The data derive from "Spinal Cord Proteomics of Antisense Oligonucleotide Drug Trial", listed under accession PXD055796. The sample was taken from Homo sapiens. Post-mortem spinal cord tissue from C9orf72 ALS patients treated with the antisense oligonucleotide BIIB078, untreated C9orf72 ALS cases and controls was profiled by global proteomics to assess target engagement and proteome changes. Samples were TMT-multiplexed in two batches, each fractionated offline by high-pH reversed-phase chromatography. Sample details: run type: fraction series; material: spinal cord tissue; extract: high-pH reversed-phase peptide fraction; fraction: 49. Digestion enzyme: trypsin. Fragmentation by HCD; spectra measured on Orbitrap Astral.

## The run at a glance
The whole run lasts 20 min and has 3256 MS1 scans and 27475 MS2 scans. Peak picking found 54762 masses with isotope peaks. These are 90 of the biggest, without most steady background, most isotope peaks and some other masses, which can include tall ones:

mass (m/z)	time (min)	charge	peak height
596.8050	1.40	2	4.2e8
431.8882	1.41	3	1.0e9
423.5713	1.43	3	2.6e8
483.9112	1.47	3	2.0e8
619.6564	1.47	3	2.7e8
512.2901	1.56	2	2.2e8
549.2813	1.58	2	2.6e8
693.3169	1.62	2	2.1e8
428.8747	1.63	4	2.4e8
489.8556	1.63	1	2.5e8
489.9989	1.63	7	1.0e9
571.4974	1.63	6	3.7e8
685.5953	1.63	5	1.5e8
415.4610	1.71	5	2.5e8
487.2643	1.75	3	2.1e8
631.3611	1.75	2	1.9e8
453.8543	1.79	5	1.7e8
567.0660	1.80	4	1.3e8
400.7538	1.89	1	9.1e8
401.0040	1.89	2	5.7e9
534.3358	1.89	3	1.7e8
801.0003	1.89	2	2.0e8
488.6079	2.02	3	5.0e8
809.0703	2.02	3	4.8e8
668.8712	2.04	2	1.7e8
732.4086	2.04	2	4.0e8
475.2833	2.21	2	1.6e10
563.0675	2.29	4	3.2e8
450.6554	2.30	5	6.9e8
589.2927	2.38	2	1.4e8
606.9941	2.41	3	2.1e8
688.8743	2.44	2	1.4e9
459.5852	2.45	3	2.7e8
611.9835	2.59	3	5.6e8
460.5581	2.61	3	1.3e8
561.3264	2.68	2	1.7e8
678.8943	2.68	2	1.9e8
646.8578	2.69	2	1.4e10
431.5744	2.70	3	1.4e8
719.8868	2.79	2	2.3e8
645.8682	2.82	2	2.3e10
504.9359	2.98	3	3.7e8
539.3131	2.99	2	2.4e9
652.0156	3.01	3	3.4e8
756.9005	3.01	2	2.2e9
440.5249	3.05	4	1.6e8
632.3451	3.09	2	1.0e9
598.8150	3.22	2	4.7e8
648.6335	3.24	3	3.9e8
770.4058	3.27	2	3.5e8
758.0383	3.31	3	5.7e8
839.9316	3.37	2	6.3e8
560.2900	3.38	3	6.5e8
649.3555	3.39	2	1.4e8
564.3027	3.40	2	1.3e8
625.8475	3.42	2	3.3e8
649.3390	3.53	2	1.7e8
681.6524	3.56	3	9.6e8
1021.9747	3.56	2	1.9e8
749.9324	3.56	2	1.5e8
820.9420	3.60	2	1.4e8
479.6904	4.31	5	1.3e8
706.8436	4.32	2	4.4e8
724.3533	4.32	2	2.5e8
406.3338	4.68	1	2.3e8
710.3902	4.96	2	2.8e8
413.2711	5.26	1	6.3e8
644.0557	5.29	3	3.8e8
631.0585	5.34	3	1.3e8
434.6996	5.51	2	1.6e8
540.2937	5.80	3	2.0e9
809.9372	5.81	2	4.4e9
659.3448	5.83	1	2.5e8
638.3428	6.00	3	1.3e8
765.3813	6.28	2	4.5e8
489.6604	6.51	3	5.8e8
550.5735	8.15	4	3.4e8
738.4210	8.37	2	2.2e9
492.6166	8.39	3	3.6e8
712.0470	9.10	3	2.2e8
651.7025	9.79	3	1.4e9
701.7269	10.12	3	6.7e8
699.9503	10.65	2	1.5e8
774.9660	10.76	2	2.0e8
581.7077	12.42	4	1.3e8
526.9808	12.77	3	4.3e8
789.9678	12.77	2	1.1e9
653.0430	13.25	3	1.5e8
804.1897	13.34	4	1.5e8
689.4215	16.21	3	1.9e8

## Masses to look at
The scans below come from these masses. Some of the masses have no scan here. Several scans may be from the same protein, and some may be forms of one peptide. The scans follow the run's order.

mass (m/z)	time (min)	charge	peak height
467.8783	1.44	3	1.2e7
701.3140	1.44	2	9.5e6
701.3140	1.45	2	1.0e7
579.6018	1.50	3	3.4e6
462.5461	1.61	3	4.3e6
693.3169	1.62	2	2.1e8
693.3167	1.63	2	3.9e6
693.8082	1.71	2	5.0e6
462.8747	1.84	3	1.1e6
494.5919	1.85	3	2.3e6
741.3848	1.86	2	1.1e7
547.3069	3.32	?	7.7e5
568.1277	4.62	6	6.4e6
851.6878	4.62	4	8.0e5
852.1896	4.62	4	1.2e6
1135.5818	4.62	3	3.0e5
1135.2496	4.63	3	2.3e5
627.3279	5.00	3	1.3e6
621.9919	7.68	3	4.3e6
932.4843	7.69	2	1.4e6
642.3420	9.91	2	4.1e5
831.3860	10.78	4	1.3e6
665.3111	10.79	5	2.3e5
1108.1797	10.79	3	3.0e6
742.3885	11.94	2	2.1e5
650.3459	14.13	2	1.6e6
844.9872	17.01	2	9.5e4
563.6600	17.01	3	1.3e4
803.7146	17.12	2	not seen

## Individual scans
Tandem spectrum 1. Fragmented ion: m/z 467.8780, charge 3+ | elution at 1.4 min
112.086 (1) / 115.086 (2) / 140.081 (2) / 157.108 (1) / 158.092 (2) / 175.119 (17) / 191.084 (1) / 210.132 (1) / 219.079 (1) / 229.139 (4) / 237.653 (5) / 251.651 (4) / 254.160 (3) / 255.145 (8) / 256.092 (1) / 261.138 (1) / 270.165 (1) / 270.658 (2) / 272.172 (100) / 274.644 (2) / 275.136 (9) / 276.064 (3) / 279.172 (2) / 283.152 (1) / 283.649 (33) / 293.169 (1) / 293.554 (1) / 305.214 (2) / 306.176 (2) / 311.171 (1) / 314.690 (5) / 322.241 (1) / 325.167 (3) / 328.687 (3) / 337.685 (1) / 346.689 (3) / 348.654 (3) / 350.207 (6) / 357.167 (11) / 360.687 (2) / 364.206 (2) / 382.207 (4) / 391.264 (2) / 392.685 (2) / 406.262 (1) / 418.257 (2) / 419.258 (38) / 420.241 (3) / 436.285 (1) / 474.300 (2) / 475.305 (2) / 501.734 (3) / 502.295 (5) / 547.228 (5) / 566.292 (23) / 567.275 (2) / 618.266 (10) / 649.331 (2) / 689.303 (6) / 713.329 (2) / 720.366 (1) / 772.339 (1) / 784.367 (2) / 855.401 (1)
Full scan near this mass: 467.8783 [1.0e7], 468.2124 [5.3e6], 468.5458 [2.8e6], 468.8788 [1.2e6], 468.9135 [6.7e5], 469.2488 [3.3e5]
What each peak is: {"y1": 175.119, "y2": 272.172, "y4": 547.228, "y5": 618.266, "y6": 689.303, "b1": 419.258, "b2": 566.292, "b3": 713.329, "b4": 784.367, "b5": 855.401, "y1-H2O": 157.108, "y1-NH3": 158.092, "y2-H2O": 254.160, "y2-NH3": 255.145, "y7-CH4SO": 772.339, "b2-CH4SO": 502.295, "b3-CH4SO": 649.331, "b4-CH4SO": 720.366, "a1": 391.264, "int. M(ox)A-CO": 191.084, "int. M(ox)A": 219.079, "int. C(cam)D": 276.064, "imm. R-NH3": 112.086, "cleaved tag": 305.214}
Leading candidate: (tmtpro)-NM(ox)M(ox)AAC(cam)DPR - 0.99

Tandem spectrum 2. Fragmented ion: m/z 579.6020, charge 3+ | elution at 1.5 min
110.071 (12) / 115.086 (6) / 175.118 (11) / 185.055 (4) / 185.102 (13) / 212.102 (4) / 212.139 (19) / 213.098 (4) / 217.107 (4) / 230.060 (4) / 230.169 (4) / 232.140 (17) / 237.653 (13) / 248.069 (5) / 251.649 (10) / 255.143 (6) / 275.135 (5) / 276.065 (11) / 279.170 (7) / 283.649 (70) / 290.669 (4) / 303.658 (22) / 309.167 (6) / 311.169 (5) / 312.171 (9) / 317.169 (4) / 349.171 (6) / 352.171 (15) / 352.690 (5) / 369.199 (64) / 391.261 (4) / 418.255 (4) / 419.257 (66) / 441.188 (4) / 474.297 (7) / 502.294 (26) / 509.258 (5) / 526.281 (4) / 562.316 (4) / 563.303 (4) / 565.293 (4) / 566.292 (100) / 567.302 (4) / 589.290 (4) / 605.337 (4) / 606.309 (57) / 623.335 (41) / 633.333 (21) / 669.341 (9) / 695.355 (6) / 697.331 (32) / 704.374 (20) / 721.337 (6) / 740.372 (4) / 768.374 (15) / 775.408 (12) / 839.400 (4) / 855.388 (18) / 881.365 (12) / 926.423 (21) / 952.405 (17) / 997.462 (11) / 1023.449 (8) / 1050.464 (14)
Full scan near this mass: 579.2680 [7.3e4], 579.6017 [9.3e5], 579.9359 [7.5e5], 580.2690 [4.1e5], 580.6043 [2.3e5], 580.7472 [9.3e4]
Relative to scan 1, the neutral mass is about 335.17 Da heavier. Recurring here: that scan's b1, b2 and y1.
What each peak is: {"y1": 175.118, "y2": 232.140, "y3": 369.199, "y3(2+)": 185.102, "y4": 526.281, "y5": 623.335, "y5(2+)": 312.171, "b1": 419.257, "b2": 566.292, "b3": 697.331, "b4": 768.374, "b5": 839.400, "y3-NH3": 352.171, "y4-NH3": 509.258, "y5-NH3": 606.309, "y5-NH3(2+)": 303.658, "y6-NH3": 721.337, "y7-NH3": 881.365, "y7-NH3(2+)": 441.188, "y8-NH3": 952.405, "b2-CH4SO": 502.294, "b3-CH4SO": 633.333, "b4-CH4SO": 704.374, "b5-CH4SO": 775.408, "b7-CH4SO": 1050.464, "a1": 391.261, "a3": 669.341, "a4": 740.372, "int. C(cam)D-CO": 248.069, "int. PR(cit)": 255.143, "int. C(cam)D": 276.065, "imm. H": 110.071}
Leading candidate: (tmtpro)-NM(ox)MAAC(cam)DPR(cit)HGR - 0.90

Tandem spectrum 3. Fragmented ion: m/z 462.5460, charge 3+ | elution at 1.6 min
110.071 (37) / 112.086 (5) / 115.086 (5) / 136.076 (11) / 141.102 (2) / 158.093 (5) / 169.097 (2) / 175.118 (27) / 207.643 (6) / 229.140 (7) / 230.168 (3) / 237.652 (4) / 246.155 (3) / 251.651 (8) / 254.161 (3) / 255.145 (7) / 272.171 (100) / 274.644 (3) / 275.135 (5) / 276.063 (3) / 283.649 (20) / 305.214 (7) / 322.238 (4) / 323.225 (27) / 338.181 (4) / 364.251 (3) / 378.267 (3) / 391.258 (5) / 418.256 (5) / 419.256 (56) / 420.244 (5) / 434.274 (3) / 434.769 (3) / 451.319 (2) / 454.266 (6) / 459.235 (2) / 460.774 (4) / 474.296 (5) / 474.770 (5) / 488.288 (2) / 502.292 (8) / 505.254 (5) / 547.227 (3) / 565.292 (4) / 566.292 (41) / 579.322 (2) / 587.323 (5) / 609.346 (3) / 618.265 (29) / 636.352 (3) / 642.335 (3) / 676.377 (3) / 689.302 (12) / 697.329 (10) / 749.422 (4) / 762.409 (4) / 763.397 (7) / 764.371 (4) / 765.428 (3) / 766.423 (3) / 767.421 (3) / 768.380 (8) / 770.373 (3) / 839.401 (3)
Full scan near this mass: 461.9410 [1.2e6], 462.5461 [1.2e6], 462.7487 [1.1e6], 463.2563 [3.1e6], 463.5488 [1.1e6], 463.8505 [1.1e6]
Relative to scan 1, the neutral mass is about 16.00 Da lighter. The peaks in common include scan 1's b1, b2, y1, y2, y4, y5 and y6. Moved by the same mass: scan 1's b3 to 697.329, b5 to 839.401.
What each peak is: {"y1": 175.118, "y2": 272.171, "y4": 547.227, "y5": 618.265, "y6": 689.302, "b1": 419.256, "b2": 566.292, "b3": 697.329, "b5": 839.401, "y1-NH3": 158.093, "y2-H2O": 254.161, "y2-NH3": 255.145, "b2-CH4SO": 502.292, "a1": 391.258, "int. C(cam)D": 276.063, "imm. R-NH3": 112.086, "cleaved tag": 305.214}
Leading candidate: (tmtpro)-NM(ox)MAAC(cam)DPR - 0.99

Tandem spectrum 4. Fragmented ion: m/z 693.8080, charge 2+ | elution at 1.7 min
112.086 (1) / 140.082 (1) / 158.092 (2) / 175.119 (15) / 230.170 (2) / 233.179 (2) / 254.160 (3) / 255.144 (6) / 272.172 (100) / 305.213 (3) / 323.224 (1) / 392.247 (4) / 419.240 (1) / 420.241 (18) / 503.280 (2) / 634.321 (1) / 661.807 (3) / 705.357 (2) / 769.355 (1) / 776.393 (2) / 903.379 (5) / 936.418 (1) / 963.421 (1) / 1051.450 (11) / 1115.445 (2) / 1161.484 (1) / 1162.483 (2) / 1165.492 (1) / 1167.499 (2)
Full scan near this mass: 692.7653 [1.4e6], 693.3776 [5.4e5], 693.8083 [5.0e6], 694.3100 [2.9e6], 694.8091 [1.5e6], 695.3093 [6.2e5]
Compared with scan 3, the neutral mass is about 0.99 Da heavier. Recurring here: scan 3's y1 and y2. Shifted by that mass: that scan's b1 to 420.241.
What each peak is: {"y1": 175.119, "y2": 272.172, "b1": 420.241, "b4": 769.355, "b7": 1115.445, "y1-NH3": 158.092, "y2-H2O": 254.160, "y2-NH3": 255.144, "y8-CH4SO": 903.379, "b3-CH4SO": 634.321, "b4-CH4SO": 705.357, "b5-CH4SO": 776.393, "b6-CH4SO": 936.418, "b7-CH4SO": 1051.450, "a1": 392.247, "precursor-CH4SO(2+)": 661.807, "imm. R-NH3": 112.086, "cleaved tag": 305.213}
Leading candidate: (tmtpro)-N(deam)MM(ox)AAC(cam)DPR - 0.50; (tmtpro)-N(deam)M(ox)MAAC(cam)DPR - 0.45

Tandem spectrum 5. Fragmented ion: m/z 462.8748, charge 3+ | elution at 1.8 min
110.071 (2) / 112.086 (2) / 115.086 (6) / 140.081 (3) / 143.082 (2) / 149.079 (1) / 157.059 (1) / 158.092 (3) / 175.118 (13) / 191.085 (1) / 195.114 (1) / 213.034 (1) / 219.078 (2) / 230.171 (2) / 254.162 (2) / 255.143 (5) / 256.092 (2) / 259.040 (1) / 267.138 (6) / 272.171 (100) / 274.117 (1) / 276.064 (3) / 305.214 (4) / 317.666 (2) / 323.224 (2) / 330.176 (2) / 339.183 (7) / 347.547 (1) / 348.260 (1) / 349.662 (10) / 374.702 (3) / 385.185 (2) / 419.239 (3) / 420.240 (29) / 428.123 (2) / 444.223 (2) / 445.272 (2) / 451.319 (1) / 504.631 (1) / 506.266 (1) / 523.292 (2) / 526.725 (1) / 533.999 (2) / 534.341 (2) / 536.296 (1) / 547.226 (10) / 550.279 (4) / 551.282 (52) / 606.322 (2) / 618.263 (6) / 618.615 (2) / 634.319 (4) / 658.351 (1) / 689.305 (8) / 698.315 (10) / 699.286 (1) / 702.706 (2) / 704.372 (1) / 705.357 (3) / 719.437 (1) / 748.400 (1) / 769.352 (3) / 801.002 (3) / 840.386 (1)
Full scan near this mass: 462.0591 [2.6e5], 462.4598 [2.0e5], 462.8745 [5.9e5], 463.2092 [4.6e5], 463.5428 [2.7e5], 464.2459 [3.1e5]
Against scan 3, this peptide measures about 0.99 Da heavier. The peaks in common include that scan's y1, y2, y4, y5 and y6. Moved by the same mass: that scan's b1 to 420.240, b3 to 698.315, b5 to 840.386.
What each peak is: {"y1": 175.118, "y2": 272.171, "y4": 547.226, "y4(2+)": 274.117, "y5": 618.263, "y6": 689.305, "b1": 420.240, "b2": 551.282, "b3": 698.315, "b4": 769.352, "b5": 840.386, "y1-NH3": 158.092, "y2-H2O": 254.162, "y2-NH3": 255.143, "b3-CH4SO": 634.319, "b4-CH4SO": 705.357, "a2": 523.292, "int. AA-CO": 115.086, "int. AA": 143.082, "int. M(ox)A-CO": 191.085, "int. M(ox)A": 219.078, "int. C(cam)D": 276.064, "imm. R-NH3": 112.086, "cleaved tag": 305.214}
Leading candidate: (tmtpro)-N(deam)MM(ox)AAC(cam)DPR - 0.98

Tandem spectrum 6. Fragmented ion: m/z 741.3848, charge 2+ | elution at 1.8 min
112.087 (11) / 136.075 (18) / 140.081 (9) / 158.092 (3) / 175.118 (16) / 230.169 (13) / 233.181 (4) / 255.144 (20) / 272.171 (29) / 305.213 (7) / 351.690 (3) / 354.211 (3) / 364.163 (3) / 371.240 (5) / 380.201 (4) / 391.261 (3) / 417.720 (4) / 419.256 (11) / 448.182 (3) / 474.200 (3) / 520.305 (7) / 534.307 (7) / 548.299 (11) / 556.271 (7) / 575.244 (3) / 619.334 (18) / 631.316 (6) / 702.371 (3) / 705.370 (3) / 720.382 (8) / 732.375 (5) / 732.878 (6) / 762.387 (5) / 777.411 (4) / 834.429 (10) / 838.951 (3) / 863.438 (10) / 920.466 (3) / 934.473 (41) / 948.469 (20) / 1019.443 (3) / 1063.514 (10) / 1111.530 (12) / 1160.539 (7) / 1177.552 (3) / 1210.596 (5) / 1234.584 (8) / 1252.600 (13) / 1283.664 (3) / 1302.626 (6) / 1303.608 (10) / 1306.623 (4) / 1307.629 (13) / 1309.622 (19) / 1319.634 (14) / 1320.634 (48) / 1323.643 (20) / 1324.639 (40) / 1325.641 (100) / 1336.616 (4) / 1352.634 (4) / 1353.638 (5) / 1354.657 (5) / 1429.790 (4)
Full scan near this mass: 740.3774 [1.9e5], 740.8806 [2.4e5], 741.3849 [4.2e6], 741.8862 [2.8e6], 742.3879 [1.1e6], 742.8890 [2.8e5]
What each peak is: {"y1": 175.118, "y2": 272.171, "y3": 371.240, "y4": 534.307, "y6": 705.370, "y7": 762.387, "y8": 863.438, "y9": 934.473, "y10": 1063.514, "b1": 419.256, "b2": 548.299, "b3": 619.334, "b4": 720.382, "b5": 777.411, "b6": 834.429, "b7": 948.469, "b8": 1111.530, "b9": 1210.596, "y1-NH3": 158.092, "y2-NH3": 255.144, "y3-NH3": 354.211, "y5-NH3": 631.316, "b4-H2O": 702.371, "a1": 391.261, "a2": 520.305, "precursor-H2O(2+)": 732.375, "precursor-NH3(2+)": 732.878, "imm. R-NH3": 112.087, "imm. Y": 136.075, "cleaved tag": 305.213}
Leading candidate: (tmtpro)-NEATGGNYVPR - 0.99

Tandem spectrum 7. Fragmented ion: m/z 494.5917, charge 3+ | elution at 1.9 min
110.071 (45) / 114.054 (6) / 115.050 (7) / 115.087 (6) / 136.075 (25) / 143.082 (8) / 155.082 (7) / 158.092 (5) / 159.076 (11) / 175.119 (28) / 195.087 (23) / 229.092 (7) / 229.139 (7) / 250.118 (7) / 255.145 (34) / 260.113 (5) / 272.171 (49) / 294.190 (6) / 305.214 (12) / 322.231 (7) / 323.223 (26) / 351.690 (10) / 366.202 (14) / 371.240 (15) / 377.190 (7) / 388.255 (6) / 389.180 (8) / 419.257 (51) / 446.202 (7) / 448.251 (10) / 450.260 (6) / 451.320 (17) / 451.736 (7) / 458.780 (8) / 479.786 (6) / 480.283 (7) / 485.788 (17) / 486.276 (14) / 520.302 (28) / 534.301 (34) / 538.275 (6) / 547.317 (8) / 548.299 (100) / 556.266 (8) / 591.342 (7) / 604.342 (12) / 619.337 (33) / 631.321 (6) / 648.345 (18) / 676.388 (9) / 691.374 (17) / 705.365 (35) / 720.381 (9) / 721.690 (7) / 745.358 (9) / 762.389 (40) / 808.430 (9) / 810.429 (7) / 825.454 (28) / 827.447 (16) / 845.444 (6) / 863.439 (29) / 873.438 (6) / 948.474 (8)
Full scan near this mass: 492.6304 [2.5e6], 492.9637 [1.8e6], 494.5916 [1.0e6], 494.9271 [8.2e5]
The same neutral mass as scan 6, in a different charge state and at about the same time. The peaks in common include that scan's b7, y1, y2, y3, y4, y6, y7 and y8.
What each peak is: {"y1": 175.119, "y2": 272.171, "y3": 371.240, "y4": 534.301, "y5": 648.345, "y6": 705.365, "y7": 762.389, "y8": 863.439, "b1": 419.257, "b2": 548.299, "b3": 619.337, "b4": 720.381, "b7": 948.474, "y1-NH3": 158.092, "y2-NH3": 255.145, "y5-NH3": 631.321, "y7-NH3": 745.358, "a2": 520.302, "a3": 591.342, "int. GG": 115.050, "int. TG": 159.076, "int. GGN": 229.092, "imm. Y": 136.075, "cleaved tag": 305.214}
Leading candidate: (tmtpro)-NEATGGNYVPR - 0.99

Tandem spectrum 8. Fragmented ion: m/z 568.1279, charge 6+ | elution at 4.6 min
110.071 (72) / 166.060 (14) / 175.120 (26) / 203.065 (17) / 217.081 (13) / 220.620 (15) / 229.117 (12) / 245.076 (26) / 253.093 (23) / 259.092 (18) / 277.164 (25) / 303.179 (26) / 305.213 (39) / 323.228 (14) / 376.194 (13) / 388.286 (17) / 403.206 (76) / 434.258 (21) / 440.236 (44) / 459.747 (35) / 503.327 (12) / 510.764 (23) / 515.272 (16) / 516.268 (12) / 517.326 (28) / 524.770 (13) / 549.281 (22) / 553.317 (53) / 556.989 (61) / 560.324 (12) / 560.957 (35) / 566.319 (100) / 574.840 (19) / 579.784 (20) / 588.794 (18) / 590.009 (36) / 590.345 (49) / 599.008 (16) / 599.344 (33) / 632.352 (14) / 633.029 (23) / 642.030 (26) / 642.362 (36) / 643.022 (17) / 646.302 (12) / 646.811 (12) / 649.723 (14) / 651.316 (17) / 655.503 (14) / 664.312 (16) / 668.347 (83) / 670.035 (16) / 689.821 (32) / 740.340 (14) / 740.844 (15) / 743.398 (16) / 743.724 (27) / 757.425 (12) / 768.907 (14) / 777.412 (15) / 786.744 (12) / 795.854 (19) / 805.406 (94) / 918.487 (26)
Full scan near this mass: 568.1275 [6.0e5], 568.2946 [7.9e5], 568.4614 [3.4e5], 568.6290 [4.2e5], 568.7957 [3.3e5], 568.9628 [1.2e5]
What each peak is: {"y1": 175.120, "y2": 303.179, "y3": 440.236, "y3(2+)": 220.620, "y4": 553.317, "y4(2+)": 277.164, "y5": 668.347, "y6": 805.406, "y6(2+)": 403.206, "y7": 918.487, "y7(2+)": 459.747, "y9(2+)": 588.794, "y10(2+)": 646.302, "y11(2+)": 689.821, "y12(2+)": 740.340, "b1": 434.258, "b2": 549.281, "b3": 664.312, "b6(2+)": 510.764, "b9(3+)": 566.319, "b10(3+)": 599.344, "b11(3+)": 642.362, "b14(3+)": 743.398, "y5-NH3": 651.316, "y8-H2O(2+)": 515.272, "y9-H2O(2+)": 579.784, "y13-H2O(2+)": 795.854, "int. DS": 203.065, "int. DE-CO": 217.081, "int. VE": 229.117, "int. DE": 245.076, "int. HD": 253.093, "int. EE": 259.092, "imm. H": 110.071, "cleaved tag": 305.213, "y12(2+) iso1": 740.844}
Leading candidate: (tmtpro)-EDDSIRPFK(tmtpro)VETSDEEIHDLHQR - 0.99

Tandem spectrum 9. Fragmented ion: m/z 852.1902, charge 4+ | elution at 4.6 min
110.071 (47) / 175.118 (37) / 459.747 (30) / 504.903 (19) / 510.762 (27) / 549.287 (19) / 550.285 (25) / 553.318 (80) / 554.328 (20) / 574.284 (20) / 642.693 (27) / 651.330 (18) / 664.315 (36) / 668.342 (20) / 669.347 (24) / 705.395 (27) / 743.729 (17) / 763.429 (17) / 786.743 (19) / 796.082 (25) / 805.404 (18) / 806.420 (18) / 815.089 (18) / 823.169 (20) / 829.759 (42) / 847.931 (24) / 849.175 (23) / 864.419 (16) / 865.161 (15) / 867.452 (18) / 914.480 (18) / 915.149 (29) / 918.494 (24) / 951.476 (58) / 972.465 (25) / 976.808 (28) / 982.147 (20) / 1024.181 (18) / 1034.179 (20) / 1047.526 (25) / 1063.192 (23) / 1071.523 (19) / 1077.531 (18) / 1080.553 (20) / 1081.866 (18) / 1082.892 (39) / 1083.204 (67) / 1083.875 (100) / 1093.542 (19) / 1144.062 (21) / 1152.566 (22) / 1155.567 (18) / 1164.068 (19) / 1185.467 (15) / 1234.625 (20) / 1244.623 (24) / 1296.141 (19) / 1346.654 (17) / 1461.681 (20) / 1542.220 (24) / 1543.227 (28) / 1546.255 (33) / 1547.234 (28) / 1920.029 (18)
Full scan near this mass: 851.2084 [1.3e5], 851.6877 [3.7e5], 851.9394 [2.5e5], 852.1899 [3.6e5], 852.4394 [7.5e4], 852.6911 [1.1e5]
What each peak is: {"y1": 175.118, "y4": 553.318, "y5": 668.342, "y6": 805.404, "y7": 918.494, "y7(2+)": 459.747, "y8": 1047.526, "b2": 549.287, "b3": 664.315, "b5": 864.419, "b6(2+)": 510.762, "y5-NH3": 651.330, "y12-H2O": 1461.681, "b7-H2O(2+)": 550.285, "b16-H2O(2+)": 1234.625, "imm. H": 110.071, "y5 iso1": 669.347}
Leading candidate: (tmtpro)-EDDSIRPFK(tmtpro)VETSDEEIHDLHQR via the M+2 peak - 0.90

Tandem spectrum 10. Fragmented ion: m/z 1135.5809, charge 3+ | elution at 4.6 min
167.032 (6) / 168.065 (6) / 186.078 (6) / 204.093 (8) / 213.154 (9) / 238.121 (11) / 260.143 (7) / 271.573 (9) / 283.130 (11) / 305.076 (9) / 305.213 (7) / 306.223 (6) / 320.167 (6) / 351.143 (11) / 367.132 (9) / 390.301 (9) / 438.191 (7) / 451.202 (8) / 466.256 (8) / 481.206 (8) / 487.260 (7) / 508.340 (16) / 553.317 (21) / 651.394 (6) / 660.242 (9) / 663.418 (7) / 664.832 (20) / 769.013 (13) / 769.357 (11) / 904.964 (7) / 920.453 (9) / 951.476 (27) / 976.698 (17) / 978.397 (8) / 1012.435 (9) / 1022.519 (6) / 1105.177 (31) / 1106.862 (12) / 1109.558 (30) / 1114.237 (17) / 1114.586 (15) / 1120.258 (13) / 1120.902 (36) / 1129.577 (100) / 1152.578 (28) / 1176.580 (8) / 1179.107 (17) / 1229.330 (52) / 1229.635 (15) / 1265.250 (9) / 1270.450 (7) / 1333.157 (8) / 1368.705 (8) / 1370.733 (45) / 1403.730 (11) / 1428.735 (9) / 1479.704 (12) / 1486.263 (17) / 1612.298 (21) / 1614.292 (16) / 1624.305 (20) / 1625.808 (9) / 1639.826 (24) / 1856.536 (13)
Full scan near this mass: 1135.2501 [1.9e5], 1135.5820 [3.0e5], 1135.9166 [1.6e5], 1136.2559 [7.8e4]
What each peak is: {"y4": 553.317, "y9": 1176.580, "y12": 1479.704, "y20(2+)": 1370.733, "b14(2+)": 1114.586, "b15(2+)": 1179.107, "b18(2+)": 1368.705, "precursor-NH3(3+)": 1129.577, "cleaved tag": 305.213}
Leading candidate: (tmtpro)-EDDSIRPFK(tmtpro)VETSDEEIHDLHQR via the M+1 peak - 0.50

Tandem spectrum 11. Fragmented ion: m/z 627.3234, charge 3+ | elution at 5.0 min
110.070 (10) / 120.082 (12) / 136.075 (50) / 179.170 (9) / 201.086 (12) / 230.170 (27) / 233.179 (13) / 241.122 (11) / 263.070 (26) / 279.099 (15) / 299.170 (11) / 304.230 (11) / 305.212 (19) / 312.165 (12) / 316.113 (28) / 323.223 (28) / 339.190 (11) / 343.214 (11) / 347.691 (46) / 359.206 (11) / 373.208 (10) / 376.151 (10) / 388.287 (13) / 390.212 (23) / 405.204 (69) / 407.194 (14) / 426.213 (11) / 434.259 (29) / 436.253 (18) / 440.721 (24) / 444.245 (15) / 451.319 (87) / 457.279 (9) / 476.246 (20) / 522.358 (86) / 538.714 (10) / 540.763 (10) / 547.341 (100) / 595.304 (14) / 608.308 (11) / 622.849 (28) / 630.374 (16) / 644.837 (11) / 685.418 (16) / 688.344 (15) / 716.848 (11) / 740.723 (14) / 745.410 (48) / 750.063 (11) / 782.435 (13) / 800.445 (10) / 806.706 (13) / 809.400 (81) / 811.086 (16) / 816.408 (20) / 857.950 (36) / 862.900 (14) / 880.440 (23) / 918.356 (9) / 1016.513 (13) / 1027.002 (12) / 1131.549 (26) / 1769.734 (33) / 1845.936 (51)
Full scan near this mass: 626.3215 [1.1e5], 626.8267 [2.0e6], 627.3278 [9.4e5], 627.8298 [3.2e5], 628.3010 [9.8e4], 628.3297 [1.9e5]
What each peak is: {"y1": 451.319, "y2": 522.358, "y3": 685.418, "y3(2+)": 343.214, "y4": 800.445, "b1": 434.259, "b2": 547.341, "b4": 809.400, "b5": 880.440, "y4-H2O": 782.435, "b3-CH4SO": 630.374, "b8-CH4SO": 1131.549, "int. AED": 316.113, "int. IM(ox)D": 376.151, "imm. Y": 136.075, "cleaved tag": 305.212}
Leading candidate: (tmtpro)-EIM(ox)DAAEDYAK(tmtpro) - 0.99

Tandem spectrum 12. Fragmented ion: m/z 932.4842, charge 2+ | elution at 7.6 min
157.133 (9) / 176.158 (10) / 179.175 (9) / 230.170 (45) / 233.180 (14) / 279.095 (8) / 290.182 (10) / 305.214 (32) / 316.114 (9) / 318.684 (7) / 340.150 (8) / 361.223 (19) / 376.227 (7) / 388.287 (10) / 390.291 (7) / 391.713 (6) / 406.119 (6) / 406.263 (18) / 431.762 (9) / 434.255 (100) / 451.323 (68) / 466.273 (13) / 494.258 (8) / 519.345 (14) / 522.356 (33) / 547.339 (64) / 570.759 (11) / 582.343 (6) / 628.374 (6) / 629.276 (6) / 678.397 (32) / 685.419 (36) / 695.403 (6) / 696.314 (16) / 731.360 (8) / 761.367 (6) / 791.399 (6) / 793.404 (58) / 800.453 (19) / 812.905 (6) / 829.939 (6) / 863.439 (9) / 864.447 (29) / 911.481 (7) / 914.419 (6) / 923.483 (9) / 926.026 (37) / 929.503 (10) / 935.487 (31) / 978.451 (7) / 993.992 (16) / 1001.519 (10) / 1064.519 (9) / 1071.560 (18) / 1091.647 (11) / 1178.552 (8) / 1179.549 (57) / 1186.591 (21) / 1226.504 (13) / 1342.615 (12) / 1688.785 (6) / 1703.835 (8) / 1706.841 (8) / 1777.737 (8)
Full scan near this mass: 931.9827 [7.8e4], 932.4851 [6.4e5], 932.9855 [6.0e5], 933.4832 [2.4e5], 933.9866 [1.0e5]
Compared with scan 11, the neutral mass is about 15.99 Da lighter. Shared peaks include scan 11's b1, b2, y1, y2, y3 and y4. Shifted by that mass: scan 11's b4 to 793.404, b5 to 864.447.
What each peak is: {"y1": 451.323, "y2": 522.356, "y3": 685.419, "y4": 800.453, "y7": 1071.560, "y8": 1186.591, "b1": 434.255, "b2": 547.339, "b4": 793.404, "b5": 864.447, "b6": 935.487, "b7": 1064.519, "b8": 1179.549, "b9": 1342.615, "y5-H2O": 911.481, "a1": 406.263, "a2": 519.345, "precursor-H2O(2+)": 923.483, "int. DY": 279.095, "int. AED": 316.114, "cleaved tag": 305.214}
Leading candidate: (tmtpro)-EIMDAAEDYAK(tmtpro) - 0.99

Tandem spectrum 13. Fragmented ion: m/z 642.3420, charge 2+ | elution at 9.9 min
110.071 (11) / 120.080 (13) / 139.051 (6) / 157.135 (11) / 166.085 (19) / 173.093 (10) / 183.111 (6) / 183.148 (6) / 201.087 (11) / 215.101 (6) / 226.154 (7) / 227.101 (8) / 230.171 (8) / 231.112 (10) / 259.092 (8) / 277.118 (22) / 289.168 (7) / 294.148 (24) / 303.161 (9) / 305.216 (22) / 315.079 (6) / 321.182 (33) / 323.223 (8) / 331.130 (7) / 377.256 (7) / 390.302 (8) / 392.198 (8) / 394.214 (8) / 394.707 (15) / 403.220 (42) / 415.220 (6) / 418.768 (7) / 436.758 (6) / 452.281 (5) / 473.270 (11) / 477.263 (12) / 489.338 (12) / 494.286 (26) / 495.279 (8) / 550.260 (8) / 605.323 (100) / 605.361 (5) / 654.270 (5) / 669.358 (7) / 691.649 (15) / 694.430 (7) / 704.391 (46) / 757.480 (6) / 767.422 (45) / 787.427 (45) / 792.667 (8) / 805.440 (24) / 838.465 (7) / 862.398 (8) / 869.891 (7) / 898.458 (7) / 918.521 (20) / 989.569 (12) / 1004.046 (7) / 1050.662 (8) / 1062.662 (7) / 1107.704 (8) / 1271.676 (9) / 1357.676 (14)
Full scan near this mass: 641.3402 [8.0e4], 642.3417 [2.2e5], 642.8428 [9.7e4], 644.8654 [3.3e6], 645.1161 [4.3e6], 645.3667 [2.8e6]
What each peak is: {"y1": 166.085, "b2": 477.263, "b3": 605.323, "b4": 704.391, "b5": 805.440, "b6": 918.521, "b7": 989.569, "y2-H2O": 277.118, "b5-H2O": 787.427, "int. TLAE": 415.220, "imm. F": 120.080, "cleaved tag": 305.216}
Leading candidate: (tmtpro)-DGQVTLAEF - 0.99

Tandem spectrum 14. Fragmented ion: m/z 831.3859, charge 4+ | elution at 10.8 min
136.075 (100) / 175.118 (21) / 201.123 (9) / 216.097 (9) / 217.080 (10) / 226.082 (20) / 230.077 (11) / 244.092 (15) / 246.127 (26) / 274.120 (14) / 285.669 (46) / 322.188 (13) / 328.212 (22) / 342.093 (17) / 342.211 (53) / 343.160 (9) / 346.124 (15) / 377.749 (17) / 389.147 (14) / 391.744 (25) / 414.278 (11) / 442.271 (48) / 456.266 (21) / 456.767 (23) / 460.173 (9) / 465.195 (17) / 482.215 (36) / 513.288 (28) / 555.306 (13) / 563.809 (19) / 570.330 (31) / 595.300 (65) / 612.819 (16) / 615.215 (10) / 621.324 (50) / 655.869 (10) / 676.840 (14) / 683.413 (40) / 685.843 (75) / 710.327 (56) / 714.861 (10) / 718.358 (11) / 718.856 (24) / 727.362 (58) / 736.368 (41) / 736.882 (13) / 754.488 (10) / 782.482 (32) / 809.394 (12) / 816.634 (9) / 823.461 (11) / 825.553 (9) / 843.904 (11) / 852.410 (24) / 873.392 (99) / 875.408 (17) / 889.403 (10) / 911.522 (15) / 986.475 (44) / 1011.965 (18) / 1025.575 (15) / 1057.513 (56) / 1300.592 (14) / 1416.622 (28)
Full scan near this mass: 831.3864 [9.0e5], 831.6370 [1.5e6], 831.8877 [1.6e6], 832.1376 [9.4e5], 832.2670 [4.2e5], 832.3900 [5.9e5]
What each peak is: {"y1": 175.118, "y2": 322.188, "y3": 482.215, "y4": 595.300, "y5": 710.327, "y6": 873.392, "y7": 986.475, "y8": 1057.513, "y10": 1300.592, "b1": 442.271, "b2": 570.330, "b2(2+)": 285.669, "b3": 683.413, "b3(2+)": 342.211, "b4": 782.482, "b4(2+)": 391.744, "b5": 911.522, "b5(2+)": 456.266, "b6": 1025.575, "b6(2+)": 513.288, "b7(2+)": 563.809, "b8(2+)": 621.324, "b9(2+)": 685.843, "b10(2+)": 736.368, "b14(2+)": 1011.965, "y3-NH3": 465.195, "b7-NH3(2+)": 555.306, "b8-NH3(2+)": 612.819, "b9-H2O(2+)": 676.840, "b10-H2O(2+)": 727.362, "b11-NH3(2+)": 809.394, "b12-NH3(2+)": 889.403, "a1": 414.278, "a4": 754.488, "int. NT": 216.097, "int. TD": 217.080, "int. EN-H2O": 226.082, "int. DN": 230.077, "int. EN": 244.092, "int. C(cam)I-CO": 246.127, "int. C(cam)I": 274.120, "int. VEN": 343.160, "int. TDE": 346.124, "int. C(cam)ID": 389.147, "imm. Y": 136.075, "b5(2+) iso1": 456.767}
Leading candidate: (tmtpro)-HQLVENTDETYC(cam)IDNEALYDIC(cam)FR - 0.99

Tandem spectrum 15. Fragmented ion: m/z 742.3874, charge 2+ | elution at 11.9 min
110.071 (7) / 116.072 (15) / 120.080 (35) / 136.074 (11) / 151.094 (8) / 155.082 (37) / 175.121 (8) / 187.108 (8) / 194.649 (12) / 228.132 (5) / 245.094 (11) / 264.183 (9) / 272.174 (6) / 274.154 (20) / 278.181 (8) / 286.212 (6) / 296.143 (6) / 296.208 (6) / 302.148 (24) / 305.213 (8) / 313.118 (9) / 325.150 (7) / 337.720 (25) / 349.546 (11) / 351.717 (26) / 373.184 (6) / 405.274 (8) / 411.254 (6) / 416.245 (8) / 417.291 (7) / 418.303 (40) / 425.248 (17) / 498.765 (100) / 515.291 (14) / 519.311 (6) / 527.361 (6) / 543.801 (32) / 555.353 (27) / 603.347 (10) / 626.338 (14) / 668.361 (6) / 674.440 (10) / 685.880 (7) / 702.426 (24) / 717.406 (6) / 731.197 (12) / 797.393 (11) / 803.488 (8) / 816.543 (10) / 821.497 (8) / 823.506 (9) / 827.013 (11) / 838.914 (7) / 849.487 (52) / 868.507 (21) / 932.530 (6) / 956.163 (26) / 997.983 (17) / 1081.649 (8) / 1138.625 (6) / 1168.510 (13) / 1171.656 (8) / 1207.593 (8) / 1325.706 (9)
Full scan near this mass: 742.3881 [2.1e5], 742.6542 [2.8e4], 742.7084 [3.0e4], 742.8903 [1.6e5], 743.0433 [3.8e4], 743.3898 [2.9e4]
What each peak is: {"y1": 116.072, "y2": 187.108, "b1": 418.303, "b2": 555.353, "b3": 702.426, "b4": 849.487, "b5(2+)": 498.765, "y4-H2O": 373.184, "b5-CH4SO": 932.530, "a2": 527.361, "a3": 674.440, "a4": 821.497, "int. PGF": 302.148, "imm. H": 110.071, "imm. F": 120.080, "cleaved tag": 305.213}
Leading candidate: (tmtpro)-LHFFM(ox)PGFAP - 0.90; (tmtpro)-LHFFMP(ox)GFAP - 0.10

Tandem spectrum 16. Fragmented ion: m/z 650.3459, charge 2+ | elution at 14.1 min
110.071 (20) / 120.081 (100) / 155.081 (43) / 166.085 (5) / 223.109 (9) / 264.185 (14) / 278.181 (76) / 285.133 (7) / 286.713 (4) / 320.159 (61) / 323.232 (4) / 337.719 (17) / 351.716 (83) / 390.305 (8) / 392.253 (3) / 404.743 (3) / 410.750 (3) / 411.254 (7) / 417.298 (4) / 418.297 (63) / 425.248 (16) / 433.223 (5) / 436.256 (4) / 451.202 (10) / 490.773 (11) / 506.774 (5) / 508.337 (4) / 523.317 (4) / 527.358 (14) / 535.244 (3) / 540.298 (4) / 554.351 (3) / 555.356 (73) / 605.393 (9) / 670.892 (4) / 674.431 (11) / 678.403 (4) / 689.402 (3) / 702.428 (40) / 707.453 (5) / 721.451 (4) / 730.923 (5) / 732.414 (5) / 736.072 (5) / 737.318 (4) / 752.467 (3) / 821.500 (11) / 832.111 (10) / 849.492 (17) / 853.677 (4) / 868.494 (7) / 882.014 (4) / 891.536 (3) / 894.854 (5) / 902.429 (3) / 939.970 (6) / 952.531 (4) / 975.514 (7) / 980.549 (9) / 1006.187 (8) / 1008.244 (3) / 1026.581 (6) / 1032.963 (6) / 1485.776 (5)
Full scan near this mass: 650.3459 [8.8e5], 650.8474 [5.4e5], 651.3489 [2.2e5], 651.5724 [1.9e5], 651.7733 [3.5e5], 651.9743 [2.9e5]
Compared with scan 15, the neutral mass is about 184.08 Da lighter. Recurring here: scan 15's b1, b2, b3 and b4.
What each peak is: {"y1": 166.085, "y2": 223.109, "y3": 320.159, "y4": 451.202, "b1": 418.297, "b2": 555.356, "b3": 702.428, "b4": 849.492, "b4(2+)": 425.248, "b5": 980.549, "b5(2+)": 490.773, "a1": 390.305, "a2": 527.358, "a3": 674.431, "a4": 821.500, "a5": 952.531, "int. PG": 155.081, "int. HF": 285.133, "imm. H": 110.071, "imm. F": 120.081}
Leading candidate: (tmtpro)-LHFFMPGF - 0.99

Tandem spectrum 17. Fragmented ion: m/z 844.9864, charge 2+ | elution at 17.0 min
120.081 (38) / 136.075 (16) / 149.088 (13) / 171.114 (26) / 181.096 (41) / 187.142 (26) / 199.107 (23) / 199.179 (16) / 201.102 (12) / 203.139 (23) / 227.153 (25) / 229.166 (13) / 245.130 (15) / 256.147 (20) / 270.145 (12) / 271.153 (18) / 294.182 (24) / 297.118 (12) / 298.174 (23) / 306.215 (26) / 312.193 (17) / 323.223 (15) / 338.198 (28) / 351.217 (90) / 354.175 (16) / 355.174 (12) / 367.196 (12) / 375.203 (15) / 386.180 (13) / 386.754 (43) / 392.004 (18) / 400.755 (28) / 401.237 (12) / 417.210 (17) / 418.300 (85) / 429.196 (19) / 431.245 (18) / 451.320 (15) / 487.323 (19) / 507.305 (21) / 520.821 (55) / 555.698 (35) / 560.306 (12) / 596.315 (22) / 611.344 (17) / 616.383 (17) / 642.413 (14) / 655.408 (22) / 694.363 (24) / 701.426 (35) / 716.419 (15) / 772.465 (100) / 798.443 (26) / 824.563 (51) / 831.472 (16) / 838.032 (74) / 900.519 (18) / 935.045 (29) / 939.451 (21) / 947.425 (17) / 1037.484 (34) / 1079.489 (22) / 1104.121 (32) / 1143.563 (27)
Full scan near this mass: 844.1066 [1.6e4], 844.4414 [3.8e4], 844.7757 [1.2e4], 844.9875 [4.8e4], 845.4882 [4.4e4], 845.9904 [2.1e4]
What each peak is: {"y2": 203.139, "y4": 401.237, "b1": 418.300, "b3": 701.426, "b4": 772.465, "b5": 900.519, "imm. F": 120.081}
Leading candidate: (tmtpro)-LPWAQLFQPTIA - 0.99

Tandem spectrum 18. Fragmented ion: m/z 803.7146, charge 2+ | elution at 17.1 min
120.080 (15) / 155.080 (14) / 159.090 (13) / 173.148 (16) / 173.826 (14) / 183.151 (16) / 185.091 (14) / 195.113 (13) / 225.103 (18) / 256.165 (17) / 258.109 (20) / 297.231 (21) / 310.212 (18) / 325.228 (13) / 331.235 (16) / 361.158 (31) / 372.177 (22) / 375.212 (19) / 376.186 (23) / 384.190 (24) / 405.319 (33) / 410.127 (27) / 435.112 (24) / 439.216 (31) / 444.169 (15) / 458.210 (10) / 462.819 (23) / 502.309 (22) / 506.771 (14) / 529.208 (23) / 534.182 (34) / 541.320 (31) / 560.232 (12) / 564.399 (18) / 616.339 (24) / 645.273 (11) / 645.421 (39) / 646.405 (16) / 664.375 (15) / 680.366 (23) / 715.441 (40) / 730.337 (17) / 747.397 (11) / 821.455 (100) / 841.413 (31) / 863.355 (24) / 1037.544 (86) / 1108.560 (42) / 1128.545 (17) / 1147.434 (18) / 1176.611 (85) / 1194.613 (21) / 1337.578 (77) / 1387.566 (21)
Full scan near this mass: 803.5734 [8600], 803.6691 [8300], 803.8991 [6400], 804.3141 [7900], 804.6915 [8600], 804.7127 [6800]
What each peak is: nothing assigned
Leading candidate: no reliable match

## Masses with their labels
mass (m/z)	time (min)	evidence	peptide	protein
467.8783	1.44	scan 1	(tmtpro)-NM(ox)M(ox)AAC(cam)DPR	TUBB4A (or a close relative)
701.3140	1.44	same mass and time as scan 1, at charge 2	(tmtpro)-NM(ox)M(ox)AAC(cam)DPR	TUBB4A (or a close relative)
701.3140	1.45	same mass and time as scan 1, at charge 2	(tmtpro)-NM(ox)M(ox)AAC(cam)DPR	TUBB4A (or a close relative)
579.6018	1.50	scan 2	(tmtpro)-NM(ox)MAAC(cam)DPR(cit)HGR	TUBB4A (or a close relative)
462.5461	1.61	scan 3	(tmtpro)-NM(ox)MAAC(cam)DPR	TUBB4A (or a close relative)
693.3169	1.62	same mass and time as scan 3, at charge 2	(tmtpro)-NM(ox)MAAC(cam)DPR	TUBB4A (or a close relative)
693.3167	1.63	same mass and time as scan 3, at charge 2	(tmtpro)-NM(ox)MAAC(cam)DPR	TUBB4A (or a close relative)
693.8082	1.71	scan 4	(tmtpro)-N(deam)MM(ox)AAC(cam)DPR (site uncertain)	TUBB4A (or a close relative)
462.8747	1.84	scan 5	(tmtpro)-N(deam)MM(ox)AAC(cam)DPR	TUBB4A (or a close relative)
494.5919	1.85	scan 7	(tmtpro)-NEATGGNYVPR	TUBB4A
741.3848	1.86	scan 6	(tmtpro)-NEATGGNYVPR	TUBB4A
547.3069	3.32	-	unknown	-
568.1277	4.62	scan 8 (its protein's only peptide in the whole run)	(tmtpro)-EDDSIRPFK(tmtpro)VETSDEEIHDLHQR	EPHX1 (rests on one peptide)
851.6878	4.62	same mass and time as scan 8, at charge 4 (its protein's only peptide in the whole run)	(tmtpro)-EDDSIRPFK(tmtpro)VETSDEEIHDLHQR	EPHX1 (rests on one peptide)
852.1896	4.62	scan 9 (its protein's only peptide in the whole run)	(tmtpro)-EDDSIRPFK(tmtpro)VETSDEEIHDLHQR via the M+2 peak	EPHX1 (rests on one peptide)
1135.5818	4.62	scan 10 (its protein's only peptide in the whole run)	(tmtpro)-EDDSIRPFK(tmtpro)VETSDEEIHDLHQR via the M+1 peak (uncertain)	EPHX1, if the peptide is right (rests on one peptide)
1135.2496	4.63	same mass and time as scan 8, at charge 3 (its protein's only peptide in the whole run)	(tmtpro)-EDDSIRPFK(tmtpro)VETSDEEIHDLHQR	EPHX1 (rests on one peptide)
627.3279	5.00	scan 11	(tmtpro)-EIM(ox)DAAEDYAK(tmtpro)	DARS1
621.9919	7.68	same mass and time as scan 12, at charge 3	(tmtpro)-EIMDAAEDYAK(tmtpro)	DARS1
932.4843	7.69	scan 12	(tmtpro)-EIMDAAEDYAK(tmtpro)	DARS1
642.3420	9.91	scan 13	(tmtpro)-DGQVTLAEF	CAPS
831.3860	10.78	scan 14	(tmtpro)-HQLVENTDETYC(cam)IDNEALYDIC(cam)FR	TUBB4A (or a close relative)
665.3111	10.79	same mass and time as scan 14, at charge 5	(tmtpro)-HQLVENTDETYC(cam)IDNEALYDIC(cam)FR	TUBB4A (or a close relative)
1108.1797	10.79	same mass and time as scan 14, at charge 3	(tmtpro)-HQLVENTDETYC(cam)IDNEALYDIC(cam)FR	TUBB4A (or a close relative)
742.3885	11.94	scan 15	(tmtpro)-LHFFM(ox)PGFAP (site uncertain)	TUBB4A (or a close relative)
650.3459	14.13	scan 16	(tmtpro)-LHFFMPGF	TUBB4A (or a close relative)
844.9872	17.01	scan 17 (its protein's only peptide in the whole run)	(tmtpro)-LPWAQLFQPTIA	GGT5 (rests on one peptide)
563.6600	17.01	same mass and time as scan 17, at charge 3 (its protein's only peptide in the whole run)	(tmtpro)-LPWAQLFQPTIA	GGT5 (rests on one peptide)
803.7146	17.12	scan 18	unknown	-

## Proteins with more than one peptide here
- Scans 1, 2, 3, 4, 5, 6, 7, 14, 15 and 16: 6 peptides of Tubulin beta-4A chain (TUBB4A, P04350). These scans cover residues 52-62, 190-213, 263-272 and 298-309 of its 444 residues. 5 of the peptides could also come from a close relative.